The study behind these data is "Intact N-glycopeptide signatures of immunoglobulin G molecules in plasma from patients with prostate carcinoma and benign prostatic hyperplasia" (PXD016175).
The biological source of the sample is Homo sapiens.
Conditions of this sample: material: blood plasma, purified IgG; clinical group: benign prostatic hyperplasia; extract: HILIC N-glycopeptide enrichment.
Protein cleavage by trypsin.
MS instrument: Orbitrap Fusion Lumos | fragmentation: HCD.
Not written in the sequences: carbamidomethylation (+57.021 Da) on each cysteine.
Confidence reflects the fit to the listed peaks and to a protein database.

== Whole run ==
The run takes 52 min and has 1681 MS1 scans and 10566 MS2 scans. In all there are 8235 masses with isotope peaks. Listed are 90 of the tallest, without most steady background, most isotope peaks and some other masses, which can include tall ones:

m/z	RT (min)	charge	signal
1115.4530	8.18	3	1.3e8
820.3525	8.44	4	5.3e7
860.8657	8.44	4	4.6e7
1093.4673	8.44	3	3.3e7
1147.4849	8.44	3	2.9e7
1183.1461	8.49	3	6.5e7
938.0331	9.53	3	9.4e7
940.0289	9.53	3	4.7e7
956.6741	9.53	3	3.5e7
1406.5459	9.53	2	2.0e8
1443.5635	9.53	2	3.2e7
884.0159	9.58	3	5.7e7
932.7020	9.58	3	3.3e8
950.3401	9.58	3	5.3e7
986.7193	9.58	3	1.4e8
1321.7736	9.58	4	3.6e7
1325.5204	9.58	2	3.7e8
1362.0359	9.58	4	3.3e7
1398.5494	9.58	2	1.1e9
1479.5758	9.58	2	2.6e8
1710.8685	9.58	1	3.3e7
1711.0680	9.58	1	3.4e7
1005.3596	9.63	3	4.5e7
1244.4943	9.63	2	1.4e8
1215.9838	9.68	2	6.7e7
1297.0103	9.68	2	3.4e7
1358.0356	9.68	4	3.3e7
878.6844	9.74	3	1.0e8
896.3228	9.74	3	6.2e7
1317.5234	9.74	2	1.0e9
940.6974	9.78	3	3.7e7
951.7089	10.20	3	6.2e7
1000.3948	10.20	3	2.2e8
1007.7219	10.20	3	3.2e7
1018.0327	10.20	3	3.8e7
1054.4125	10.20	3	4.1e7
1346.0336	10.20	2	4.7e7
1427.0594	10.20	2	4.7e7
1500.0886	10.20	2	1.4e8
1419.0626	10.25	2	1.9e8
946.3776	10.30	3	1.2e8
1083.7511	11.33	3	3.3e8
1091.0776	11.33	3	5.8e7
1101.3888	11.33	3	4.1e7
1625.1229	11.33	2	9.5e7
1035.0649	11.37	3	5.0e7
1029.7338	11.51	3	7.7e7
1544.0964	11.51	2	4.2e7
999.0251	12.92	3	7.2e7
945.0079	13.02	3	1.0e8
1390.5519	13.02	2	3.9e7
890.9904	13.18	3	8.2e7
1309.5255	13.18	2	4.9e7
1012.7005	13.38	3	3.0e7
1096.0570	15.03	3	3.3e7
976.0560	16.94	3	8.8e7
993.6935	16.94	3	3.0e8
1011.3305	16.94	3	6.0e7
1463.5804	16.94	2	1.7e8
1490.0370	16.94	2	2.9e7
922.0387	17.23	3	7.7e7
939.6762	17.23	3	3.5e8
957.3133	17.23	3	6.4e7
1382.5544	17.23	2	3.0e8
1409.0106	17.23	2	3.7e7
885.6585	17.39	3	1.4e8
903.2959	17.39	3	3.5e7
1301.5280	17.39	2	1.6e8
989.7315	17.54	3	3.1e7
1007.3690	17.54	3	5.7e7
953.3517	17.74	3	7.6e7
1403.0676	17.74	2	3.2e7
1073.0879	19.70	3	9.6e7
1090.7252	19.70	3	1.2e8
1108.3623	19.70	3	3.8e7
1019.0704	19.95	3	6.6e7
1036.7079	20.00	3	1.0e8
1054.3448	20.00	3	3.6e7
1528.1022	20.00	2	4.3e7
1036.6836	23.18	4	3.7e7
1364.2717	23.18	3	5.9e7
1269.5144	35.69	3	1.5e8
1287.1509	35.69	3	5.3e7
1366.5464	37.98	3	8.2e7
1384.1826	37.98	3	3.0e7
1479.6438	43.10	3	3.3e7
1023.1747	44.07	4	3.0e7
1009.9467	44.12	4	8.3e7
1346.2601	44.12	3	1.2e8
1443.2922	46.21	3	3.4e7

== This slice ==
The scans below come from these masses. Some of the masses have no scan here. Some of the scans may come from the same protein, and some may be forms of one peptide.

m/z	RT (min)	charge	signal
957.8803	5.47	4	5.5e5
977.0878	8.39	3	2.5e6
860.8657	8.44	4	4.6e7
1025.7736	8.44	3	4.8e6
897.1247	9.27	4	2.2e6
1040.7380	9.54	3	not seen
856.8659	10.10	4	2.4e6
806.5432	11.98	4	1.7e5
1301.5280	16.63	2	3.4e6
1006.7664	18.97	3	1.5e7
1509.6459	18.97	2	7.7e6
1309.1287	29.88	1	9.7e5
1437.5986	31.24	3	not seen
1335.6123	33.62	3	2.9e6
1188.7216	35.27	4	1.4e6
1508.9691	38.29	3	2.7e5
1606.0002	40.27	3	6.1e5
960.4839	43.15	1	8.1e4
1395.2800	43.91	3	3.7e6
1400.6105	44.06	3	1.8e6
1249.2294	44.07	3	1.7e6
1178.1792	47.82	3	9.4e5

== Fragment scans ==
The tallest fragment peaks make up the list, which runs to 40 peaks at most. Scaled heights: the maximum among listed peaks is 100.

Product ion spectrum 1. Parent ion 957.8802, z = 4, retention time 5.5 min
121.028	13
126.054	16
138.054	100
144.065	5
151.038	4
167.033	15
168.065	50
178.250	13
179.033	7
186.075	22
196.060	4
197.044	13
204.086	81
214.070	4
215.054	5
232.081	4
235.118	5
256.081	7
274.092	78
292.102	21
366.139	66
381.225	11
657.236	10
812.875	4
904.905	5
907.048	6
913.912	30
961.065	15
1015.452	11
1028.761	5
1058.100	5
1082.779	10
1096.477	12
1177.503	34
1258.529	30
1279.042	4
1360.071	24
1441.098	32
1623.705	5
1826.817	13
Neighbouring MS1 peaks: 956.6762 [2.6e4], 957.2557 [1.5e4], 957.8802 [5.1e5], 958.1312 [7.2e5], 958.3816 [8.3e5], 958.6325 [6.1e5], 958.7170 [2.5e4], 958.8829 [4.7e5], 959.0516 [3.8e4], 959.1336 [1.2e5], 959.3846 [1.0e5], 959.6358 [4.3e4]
Best candidate: no peptide assigned

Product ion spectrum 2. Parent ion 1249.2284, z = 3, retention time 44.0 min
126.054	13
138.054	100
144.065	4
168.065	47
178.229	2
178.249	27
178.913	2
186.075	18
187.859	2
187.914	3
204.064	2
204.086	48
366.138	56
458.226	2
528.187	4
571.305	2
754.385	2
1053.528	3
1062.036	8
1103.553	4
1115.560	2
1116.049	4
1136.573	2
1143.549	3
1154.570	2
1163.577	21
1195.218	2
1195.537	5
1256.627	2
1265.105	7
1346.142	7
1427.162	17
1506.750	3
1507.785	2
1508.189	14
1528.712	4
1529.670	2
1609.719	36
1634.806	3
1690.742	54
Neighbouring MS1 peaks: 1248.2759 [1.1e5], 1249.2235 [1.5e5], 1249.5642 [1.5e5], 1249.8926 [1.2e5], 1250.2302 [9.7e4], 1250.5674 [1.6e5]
Best candidate: VDKDLQSLEDILHQVEN[Glycan:HexNAc4Hex5]K
Confidence in the match: highly likely
Runners-up: -
From: Fibrinogen gamma chain (FGG, P02679)
Assignments: {"y6+": 754.385, "b4+": 458.226, "b5+": 571.305, "b10+": 1143.549, "b11+": 1256.627, "b13+": 1506.750, "b14+": 1634.806, "ox HexNAc fragment": 138.054, "ox HexNAc fragment": 144.065, "ox HexNAc-2H2O": 168.065, "ox HexNAc-H2O": 186.075, "ox HexNAc": 204.086, "ox HexHexNAc": 366.138, "ox Hex2HexNAc": 528.187, "Y0++": 1062.036, "Y1++": 1163.577, "Y3++": 1346.142, "Y4++": 1427.162, "Y5++": 1508.189}

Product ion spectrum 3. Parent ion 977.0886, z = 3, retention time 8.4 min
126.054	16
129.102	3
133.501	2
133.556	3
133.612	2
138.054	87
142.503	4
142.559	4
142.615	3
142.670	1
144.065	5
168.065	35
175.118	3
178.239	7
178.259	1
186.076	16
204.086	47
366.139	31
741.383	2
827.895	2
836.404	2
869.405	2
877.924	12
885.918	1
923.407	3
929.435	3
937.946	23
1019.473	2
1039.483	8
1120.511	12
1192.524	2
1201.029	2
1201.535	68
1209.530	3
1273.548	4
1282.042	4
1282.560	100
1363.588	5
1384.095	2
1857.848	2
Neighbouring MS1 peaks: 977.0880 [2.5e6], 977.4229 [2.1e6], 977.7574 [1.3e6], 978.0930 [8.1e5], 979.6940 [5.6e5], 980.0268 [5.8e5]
Best candidate: no confident match

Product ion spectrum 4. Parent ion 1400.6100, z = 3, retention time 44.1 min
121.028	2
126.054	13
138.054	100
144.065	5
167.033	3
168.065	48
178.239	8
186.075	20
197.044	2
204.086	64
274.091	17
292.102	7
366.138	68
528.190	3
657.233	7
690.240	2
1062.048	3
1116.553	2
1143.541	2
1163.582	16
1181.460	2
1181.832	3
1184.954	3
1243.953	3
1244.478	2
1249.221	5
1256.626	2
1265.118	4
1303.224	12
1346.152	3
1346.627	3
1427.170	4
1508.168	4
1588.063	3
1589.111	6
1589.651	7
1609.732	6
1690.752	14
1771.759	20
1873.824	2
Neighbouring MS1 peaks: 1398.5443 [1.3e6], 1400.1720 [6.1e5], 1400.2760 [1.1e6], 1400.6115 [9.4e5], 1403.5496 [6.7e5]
Best candidate: no peptide assigned

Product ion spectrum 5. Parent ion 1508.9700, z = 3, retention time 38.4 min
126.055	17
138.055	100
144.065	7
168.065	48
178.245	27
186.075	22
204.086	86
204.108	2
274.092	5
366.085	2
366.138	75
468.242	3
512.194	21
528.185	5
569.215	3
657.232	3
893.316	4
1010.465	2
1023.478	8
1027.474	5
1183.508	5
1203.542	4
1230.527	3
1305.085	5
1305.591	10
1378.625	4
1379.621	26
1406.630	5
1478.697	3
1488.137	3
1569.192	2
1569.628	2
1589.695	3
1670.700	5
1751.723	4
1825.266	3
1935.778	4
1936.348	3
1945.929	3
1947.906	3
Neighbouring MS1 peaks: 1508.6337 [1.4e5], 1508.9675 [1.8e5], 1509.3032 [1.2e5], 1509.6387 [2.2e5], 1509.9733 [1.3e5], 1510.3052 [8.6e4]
Best candidate: NVSCPQLEVPVCPSGFQLSCK with an N-glycan of about 2118 Da, composition not settled, taking the precursor as the M+1 isotope peak
Confidence in the match: highly likely
Runners-up: -
From: von Willebrand factor (VWF, P04275)
Assignments: {"y9+": 1023.478, "y10+": 1183.508, "y12+": 1379.621, "y13+": 1478.697, "y17+": 1945.929, "b9+": 1027.474, "ox HexNAc fragment": 138.055, "ox HexNAc fragment": 144.065, "ox HexNAc-2H2O": 168.065, "ox HexNAc-H2O": 186.075, "ox HexNAc": 204.086, "ox HexHexNAc": 366.138, "ox HexHexNAcFuc": 512.194, "ox Hex2HexNAc": 528.185, "Y0++": 1203.542, "Y1++": 1305.085, "Y2++": 1406.630, "internal PQLE": 468.242, "Y1++ isotope": 1305.591}

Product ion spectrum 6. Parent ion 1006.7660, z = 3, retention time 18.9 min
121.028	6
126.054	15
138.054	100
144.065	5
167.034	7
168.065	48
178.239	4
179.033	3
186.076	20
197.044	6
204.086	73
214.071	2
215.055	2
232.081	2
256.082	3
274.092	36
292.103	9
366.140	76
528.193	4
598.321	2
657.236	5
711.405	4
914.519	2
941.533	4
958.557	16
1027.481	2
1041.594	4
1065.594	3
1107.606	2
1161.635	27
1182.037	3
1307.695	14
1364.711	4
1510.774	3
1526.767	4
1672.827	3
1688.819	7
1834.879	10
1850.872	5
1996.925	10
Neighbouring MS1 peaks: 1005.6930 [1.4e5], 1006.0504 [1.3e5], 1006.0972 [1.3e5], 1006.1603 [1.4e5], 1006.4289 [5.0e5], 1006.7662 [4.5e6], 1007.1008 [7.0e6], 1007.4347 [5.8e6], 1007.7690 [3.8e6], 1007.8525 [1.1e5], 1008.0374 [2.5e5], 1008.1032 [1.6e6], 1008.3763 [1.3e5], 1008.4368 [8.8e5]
Best candidate: TPLTAN[Glycan:HexNAc4Hex5Fuc1NeuAc1]ITK
Confidence in the match: highly likely
Runners-up: -
From: Immunoglobulin alpha-2 heavy chain (P0DOX2) (or a close relative)
Assignments: {"b6+": 598.321, "b7+": 711.405, "ox HexNAc fragment": 138.054, "ox HexNAc fragment": 144.065, "ox HexNAc-2H2O": 168.065, "ox HexNAc-H2O": 186.076, "ox HexNAc": 204.086, "ox NeuAc-H2O": 274.092, "ox NeuAc": 292.103, "ox HexHexNAc": 366.140, "ox Hex2HexNAc": 528.193, "ox HexHexNAcNeuAc": 657.236, "Y0+": 958.557, "Y1+": 1161.635, "Y1+Fuc+": 1307.695, "Y2+": 1364.711, "Y2+Fuc+": 1510.774, "Y3+": 1526.767, "Y4+": 1688.819, "Y5+": 1850.872}

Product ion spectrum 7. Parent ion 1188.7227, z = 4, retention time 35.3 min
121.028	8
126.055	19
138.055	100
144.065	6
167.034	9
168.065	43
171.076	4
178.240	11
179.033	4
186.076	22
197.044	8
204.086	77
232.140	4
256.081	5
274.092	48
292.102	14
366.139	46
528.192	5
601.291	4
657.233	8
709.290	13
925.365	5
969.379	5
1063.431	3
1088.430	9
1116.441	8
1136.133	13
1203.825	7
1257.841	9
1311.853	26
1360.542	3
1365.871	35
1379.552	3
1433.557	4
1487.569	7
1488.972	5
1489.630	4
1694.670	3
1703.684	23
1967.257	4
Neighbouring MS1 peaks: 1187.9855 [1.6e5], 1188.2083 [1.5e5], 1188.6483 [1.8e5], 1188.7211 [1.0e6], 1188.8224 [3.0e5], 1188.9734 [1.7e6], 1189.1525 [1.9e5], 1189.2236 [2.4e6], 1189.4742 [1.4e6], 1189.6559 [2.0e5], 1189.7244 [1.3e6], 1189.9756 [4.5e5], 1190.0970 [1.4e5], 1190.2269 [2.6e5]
Best candidate: unassigned

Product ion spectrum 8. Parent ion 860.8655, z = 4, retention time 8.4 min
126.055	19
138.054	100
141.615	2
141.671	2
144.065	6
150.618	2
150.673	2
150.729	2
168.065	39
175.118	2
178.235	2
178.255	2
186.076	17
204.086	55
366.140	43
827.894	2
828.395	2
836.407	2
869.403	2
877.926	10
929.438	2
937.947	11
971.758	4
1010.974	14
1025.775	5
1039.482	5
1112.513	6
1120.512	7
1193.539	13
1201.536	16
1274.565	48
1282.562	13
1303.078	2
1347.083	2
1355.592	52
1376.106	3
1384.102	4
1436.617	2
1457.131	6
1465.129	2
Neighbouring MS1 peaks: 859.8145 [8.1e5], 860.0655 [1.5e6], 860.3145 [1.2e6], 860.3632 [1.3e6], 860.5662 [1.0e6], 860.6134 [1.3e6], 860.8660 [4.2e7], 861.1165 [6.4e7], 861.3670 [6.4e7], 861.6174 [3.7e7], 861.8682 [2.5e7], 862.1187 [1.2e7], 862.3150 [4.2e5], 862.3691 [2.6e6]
Best candidate: no confident match

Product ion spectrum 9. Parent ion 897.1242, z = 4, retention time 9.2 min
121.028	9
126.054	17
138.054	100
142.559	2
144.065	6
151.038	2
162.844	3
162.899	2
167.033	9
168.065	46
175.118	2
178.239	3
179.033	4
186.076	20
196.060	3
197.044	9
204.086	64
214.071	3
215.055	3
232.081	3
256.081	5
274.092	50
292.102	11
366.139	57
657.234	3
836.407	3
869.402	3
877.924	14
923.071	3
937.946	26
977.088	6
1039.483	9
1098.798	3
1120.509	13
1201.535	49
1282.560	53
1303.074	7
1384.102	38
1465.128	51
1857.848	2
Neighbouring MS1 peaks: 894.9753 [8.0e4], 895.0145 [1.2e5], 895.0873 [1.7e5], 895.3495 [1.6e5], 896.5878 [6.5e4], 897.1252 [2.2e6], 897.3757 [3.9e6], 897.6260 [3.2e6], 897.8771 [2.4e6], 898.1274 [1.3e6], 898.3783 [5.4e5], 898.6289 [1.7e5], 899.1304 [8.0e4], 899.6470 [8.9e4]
Best candidate: unidentified

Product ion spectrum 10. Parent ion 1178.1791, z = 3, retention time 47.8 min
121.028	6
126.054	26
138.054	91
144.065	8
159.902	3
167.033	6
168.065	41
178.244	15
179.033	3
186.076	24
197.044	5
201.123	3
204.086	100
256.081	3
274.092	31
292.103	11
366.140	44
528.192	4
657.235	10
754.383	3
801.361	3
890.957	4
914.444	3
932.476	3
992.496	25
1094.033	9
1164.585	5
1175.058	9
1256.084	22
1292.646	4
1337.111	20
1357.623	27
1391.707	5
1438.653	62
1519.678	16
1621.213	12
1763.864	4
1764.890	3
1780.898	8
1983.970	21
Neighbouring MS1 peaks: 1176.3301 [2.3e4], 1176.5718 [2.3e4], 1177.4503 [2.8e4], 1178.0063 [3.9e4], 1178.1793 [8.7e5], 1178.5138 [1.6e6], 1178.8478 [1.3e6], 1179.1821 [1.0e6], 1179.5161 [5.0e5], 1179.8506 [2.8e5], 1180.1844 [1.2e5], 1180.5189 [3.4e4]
Best candidate: DLQSLEDILHQVEN[Glycan:HexNAc4Hex4NeuAc1]K
Confidence in the match: highly likely
Runners-up: -
From: Fibrinogen gamma chain (FGG, P02679)
Assignments: {"y6+": 754.383, "b7+": 801.361, "b8+": 914.444, "b10+": 1164.585, "b11+": 1292.646, "b12+": 1391.707, "a2+": 201.123, "ox HexNAc fragment": 138.054, "ox HexNAc fragment": 144.065, "ox HexNAc-2H2O": 168.065, "ox HexNAc-H2O": 186.076, "ox HexNAc": 204.086, "ox NeuAc-H2O": 274.092, "ox NeuAc": 292.103, "ox HexHexNAc": 366.140, "ox Hex2HexNAc": 528.192, "ox HexHexNAcNeuAc": 657.235, "Y0++": 890.957, "Y1++": 992.496, "Y2++": 1094.033, "Y3++": 1175.058, "Y4++": 1256.084, "Y5++": 1337.111, "Y0+": 1780.898, "Y1+": 1983.970}

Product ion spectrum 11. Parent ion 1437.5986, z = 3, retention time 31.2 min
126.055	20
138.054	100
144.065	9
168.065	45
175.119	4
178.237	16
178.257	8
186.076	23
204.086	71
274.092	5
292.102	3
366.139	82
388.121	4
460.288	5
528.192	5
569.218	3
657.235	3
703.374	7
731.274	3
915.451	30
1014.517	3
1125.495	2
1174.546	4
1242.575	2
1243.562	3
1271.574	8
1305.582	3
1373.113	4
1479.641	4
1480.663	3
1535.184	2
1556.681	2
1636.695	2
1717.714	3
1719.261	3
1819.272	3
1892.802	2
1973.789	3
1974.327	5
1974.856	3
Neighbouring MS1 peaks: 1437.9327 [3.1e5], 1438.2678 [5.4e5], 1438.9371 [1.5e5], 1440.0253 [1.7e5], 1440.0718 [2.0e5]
Best candidate: GLTFQQNASSMCVPDQDTAIR carrying about 1972 Da of N-glycan of unsettled composition
Confidence in the match: highly likely
Runners-up: -
From: Immunoglobulin heavy constant mu (IGHM, P01871) (or a close relative)
Assignments: {"y1+": 175.119, "y4+": 460.288, "y6+": 703.374, "y8+": 915.451, "y9+": 1014.517, "y10+": 1174.546, "y11+": 1305.582, "y13+": 1479.641, "b15+": 1636.695, "ox HexNAc fragment": 138.054, "ox HexNAc fragment": 144.065, "ox HexNAc-2H2O": 168.065, "ox HexNAc-H2O": 186.076, "ox HexNAc": 204.086, "ox HexHexNAc": 366.139, "ox Hex2HexNAc": 528.192, "Y1++": 1271.574, "Y2++": 1373.113, "Y4++": 1535.184}

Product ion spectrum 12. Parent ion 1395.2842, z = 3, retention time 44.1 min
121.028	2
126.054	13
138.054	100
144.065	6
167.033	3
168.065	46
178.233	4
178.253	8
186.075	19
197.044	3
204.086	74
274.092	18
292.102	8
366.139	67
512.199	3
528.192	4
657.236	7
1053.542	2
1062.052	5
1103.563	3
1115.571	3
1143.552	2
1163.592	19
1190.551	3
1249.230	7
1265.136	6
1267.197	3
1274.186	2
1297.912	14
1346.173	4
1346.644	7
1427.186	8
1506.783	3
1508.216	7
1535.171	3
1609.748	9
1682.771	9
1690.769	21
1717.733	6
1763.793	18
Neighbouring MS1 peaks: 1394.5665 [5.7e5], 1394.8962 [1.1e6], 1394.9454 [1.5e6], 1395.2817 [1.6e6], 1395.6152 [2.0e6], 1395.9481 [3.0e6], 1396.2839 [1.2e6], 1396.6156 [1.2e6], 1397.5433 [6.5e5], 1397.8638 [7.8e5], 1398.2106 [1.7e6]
Best candidate: unidentified

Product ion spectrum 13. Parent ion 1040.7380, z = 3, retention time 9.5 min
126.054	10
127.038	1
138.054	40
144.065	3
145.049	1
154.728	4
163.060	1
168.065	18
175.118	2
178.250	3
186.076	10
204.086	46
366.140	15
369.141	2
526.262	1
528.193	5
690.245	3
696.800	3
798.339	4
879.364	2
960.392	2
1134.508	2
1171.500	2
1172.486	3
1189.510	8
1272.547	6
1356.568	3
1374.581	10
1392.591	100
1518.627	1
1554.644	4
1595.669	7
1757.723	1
Best candidate: EEQYNSTYR, glycosylated (about 1931 Da of glycan, composition uncertain)
Confidence in the match: highly likely
Runners-up: -
From: Immunoglobulin gamma-1 heavy chain (P0DOX5) (or a close relative)
Assignments: {"y1+": 175.118, "y4+": 526.262, "b3-H2O+": 369.141, "ox HexNAc fragment": 138.054, "ox HexNAc fragment": 144.065, "ox HexNAc-2H2O": 168.065, "ox HexNAc-H2O": 186.076, "ox HexNAc": 204.086, "ox HexHexNAc": 366.140, "ox Hex2HexNAc": 528.193, "Y1++": 696.800, "Y2++": 798.339, "Y3++": 879.364, "Y4++": 960.392, "Y0+": 1189.510, "Y1+": 1392.591, "Y2+": 1595.669, "Y3+": 1757.723}

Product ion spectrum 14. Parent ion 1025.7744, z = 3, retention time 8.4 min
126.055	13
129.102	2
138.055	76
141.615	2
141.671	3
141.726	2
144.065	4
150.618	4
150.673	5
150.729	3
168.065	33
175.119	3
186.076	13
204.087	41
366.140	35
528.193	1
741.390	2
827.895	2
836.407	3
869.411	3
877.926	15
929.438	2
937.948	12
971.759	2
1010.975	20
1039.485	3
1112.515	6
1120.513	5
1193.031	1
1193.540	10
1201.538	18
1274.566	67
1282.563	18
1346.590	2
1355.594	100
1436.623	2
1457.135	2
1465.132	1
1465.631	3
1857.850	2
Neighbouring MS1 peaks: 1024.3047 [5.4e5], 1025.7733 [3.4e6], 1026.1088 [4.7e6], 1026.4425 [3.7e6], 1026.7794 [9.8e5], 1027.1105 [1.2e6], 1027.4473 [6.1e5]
Best candidate: no reliable match

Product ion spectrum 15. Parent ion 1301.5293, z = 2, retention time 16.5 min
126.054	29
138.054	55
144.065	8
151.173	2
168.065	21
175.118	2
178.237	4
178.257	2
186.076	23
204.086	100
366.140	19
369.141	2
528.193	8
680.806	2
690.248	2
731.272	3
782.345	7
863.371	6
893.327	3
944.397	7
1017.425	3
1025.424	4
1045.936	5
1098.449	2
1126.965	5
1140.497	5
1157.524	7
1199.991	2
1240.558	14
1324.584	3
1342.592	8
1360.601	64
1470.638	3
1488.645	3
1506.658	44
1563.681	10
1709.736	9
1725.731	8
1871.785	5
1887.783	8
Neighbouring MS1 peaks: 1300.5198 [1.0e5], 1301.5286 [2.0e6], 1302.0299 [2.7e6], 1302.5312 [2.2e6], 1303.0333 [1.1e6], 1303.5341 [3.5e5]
Best candidate: unassigned

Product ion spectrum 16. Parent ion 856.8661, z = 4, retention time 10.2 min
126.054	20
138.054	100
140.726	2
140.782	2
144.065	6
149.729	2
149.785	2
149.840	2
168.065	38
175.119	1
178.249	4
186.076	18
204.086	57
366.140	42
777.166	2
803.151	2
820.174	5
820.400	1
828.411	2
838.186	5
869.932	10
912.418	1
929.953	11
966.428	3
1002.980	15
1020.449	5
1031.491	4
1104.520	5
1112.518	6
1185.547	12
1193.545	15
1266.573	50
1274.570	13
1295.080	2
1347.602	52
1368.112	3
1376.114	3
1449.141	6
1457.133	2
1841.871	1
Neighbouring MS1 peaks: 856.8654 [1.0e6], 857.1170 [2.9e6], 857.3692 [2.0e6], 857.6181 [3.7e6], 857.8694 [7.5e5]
Best candidate: no confident match

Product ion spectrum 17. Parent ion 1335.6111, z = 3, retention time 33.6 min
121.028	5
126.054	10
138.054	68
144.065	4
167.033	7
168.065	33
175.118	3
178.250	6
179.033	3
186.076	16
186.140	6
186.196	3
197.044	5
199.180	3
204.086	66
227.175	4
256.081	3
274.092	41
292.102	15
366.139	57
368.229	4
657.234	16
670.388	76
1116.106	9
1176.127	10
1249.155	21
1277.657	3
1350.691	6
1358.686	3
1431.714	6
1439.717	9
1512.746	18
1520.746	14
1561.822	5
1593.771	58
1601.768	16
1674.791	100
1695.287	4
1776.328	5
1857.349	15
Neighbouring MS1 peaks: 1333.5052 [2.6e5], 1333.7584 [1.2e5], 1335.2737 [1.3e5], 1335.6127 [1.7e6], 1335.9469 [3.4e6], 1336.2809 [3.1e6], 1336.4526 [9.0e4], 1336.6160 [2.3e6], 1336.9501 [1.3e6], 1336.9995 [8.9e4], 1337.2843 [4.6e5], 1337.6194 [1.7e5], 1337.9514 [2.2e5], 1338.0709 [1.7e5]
Best candidate: no confident match

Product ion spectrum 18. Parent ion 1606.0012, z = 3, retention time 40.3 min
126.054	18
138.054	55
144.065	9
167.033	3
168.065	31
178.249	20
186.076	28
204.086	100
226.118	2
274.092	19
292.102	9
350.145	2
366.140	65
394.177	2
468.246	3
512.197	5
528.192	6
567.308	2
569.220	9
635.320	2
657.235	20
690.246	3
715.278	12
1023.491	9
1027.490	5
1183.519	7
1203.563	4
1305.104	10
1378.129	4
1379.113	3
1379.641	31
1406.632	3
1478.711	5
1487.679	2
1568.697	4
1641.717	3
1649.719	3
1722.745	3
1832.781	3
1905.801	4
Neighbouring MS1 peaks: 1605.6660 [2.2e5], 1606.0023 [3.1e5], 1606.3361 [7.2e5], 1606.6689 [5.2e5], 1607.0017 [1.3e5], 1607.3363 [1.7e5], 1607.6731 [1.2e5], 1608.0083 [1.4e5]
Best candidate: NVSCPQLEVPVCPSGFQLSCK plus an N-glycan near 2409 Da; its composition is open, taking the precursor as the M+1 isotope peak
Confidence in the match: highly likely
Runners-up: -
From: von Willebrand factor (VWF, P04275)
Assignments: {"y3+": 394.177, "y5+": 635.320, "y9+": 1023.491, "y10+": 1183.519, "y12+": 1379.641, "y13+": 1478.711, "b9+": 1027.490, "ox HexNAc fragment": 138.054, "ox HexNAc fragment": 144.065, "ox HexNAc-2H2O": 168.065, "ox HexNAc-H2O": 186.076, "ox HexNAc": 204.086, "ox NeuAc-H2O": 274.092, "ox NeuAc": 292.102, "ox HexHexNAc": 366.140, "ox HexHexNAcFuc": 512.197, "ox Hex2HexNAc": 528.192, "ox HexHexNAcNeuAc": 657.235, "Y0++": 1203.563, "Y1++": 1305.104, "Y1+Fuc++": 1378.129, "Y2++": 1406.632, "Y3++": 1487.679, "Y4++": 1568.697, "Y5++": 1649.719, "internal PQ": 226.118, "internal PQLE": 468.246}

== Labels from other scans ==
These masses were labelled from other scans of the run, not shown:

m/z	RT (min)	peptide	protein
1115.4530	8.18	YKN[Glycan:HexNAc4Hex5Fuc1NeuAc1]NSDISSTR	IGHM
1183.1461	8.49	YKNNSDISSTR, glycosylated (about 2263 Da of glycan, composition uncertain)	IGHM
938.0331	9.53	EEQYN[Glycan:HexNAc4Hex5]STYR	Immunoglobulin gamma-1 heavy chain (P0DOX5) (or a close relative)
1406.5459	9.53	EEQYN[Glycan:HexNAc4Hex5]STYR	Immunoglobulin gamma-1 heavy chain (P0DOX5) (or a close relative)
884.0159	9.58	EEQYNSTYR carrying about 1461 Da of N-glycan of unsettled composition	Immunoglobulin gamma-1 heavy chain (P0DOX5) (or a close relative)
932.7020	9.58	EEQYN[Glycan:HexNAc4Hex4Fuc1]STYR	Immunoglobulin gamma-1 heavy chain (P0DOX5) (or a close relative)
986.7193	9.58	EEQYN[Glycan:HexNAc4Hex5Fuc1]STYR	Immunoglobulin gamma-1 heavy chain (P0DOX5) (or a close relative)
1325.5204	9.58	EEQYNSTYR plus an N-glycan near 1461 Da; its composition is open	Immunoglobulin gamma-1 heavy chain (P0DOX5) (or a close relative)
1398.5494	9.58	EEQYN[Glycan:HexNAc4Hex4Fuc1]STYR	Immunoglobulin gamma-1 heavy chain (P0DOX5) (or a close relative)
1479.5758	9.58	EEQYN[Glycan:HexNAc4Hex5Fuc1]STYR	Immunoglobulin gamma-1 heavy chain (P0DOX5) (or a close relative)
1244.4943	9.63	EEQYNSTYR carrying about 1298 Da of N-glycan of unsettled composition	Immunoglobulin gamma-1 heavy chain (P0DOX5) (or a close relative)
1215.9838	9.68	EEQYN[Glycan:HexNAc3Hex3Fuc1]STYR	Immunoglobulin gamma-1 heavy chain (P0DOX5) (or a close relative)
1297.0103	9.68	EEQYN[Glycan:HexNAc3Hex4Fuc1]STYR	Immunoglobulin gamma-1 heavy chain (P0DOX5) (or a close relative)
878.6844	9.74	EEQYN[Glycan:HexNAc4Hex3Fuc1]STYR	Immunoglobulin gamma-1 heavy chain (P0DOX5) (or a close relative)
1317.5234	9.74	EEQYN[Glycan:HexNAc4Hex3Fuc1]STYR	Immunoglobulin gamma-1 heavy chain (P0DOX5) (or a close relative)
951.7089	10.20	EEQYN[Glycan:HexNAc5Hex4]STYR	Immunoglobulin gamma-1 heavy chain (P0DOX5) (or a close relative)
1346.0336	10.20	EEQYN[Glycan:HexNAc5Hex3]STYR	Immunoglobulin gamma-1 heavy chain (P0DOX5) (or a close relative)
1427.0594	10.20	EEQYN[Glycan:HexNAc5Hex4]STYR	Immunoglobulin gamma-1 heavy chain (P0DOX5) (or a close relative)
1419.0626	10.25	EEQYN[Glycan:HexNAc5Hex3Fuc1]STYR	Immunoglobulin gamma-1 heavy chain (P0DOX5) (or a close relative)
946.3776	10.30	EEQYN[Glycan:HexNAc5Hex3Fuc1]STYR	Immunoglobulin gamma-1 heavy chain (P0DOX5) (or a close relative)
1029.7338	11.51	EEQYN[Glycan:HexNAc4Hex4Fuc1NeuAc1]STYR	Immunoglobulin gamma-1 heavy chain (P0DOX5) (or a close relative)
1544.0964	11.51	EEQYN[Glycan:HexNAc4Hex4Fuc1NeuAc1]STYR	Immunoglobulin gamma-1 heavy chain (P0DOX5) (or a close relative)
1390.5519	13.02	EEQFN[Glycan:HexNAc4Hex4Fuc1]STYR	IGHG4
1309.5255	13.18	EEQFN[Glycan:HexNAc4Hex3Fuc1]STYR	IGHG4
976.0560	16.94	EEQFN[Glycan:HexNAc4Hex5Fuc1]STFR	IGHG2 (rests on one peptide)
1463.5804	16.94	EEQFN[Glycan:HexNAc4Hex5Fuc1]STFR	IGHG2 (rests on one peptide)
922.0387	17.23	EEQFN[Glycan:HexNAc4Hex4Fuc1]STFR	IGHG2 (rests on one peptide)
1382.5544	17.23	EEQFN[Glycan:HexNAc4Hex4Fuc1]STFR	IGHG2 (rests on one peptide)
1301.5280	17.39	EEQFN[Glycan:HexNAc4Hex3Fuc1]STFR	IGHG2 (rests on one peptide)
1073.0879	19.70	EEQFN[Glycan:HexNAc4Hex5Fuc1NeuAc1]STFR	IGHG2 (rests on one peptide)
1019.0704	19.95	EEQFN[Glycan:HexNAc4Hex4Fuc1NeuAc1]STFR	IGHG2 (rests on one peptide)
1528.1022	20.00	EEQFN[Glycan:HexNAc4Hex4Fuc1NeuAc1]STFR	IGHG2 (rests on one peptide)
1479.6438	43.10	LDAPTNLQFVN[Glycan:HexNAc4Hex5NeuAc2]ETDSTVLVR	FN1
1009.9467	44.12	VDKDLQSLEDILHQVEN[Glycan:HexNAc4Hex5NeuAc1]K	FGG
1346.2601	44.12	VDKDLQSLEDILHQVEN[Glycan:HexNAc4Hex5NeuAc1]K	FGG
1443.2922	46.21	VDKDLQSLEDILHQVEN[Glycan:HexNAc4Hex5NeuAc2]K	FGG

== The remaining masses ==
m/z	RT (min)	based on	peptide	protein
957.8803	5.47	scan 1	no label	-
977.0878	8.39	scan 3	no label	-
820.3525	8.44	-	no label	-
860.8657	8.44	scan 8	no label	-
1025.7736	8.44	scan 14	no label	-
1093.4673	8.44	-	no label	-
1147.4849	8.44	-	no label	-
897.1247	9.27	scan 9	no label	-
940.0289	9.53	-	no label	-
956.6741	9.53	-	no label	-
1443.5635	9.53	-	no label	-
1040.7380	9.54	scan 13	EEQYNSTYR carrying about 1931 Da of N-glycan of unsettled composition	Immunoglobulin gamma-1 heavy chain (P0DOX5) (or a close relative)
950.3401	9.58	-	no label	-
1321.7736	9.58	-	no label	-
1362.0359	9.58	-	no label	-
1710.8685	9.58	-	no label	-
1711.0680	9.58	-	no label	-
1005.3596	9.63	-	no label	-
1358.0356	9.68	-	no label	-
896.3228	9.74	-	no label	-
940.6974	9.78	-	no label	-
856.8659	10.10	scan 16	no label	-
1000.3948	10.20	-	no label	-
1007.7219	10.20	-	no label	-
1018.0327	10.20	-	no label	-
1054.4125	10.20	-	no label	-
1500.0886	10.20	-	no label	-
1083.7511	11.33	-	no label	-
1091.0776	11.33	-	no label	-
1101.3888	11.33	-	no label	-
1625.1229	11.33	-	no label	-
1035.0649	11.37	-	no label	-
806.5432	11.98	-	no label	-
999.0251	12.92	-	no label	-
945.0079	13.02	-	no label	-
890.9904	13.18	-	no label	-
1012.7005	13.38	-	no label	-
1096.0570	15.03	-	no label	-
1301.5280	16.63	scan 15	no label	-
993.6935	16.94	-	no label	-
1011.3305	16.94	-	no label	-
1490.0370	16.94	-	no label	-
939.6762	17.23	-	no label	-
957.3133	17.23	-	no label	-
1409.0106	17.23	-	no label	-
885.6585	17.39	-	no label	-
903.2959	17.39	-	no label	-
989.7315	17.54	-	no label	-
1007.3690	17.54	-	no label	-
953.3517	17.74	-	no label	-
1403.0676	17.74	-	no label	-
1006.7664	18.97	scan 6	TPLTAN[Glycan:HexNAc4Hex5Fuc1NeuAc1]ITK	Immunoglobulin alpha-2 heavy chain (P0DOX2) (or a close relative)
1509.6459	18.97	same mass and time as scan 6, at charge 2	TPLTAN[Glycan:HexNAc4Hex5Fuc1NeuAc1]ITK	Immunoglobulin alpha-2 heavy chain (P0DOX2) (or a close relative)
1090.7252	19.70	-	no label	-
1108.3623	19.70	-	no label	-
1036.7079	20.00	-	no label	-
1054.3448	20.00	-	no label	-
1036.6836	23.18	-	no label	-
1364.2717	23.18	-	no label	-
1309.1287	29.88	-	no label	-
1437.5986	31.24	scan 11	GLTFQQNASSMCVPDQDTAIR carrying about 1972 Da of N-glycan of unsettled composition	IGHM (or a close relative)
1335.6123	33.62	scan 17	no label	-
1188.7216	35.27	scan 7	no label	-
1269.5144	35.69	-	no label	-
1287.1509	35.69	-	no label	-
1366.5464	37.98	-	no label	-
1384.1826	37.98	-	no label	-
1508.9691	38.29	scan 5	NVSCPQLEVPVCPSGFQLSCK plus an N-glycan near 2118 Da; its composition is open, taking the precursor as the M+1 isotope peak	VWF
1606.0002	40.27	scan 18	NVSCPQLEVPVCPSGFQLSCK plus an N-glycan near 2409 Da; its composition is open, taking the precursor as the M+1 isotope peak	VWF
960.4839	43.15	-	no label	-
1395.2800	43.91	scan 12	no label	-
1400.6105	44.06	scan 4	no label	-
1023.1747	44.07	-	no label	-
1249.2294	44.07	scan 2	VDKDLQSLEDILHQVEN[Glycan:HexNAc4Hex5]K	FGG
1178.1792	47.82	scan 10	DLQSLEDILHQVEN[Glycan:HexNAc4Hex4NeuAc1]K	FGG

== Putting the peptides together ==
- Scans 2 and 10: 2 peptides of Fibrinogen gamma chain (FGG, P02679). These scans cover residues 62-79 of its 453 residues.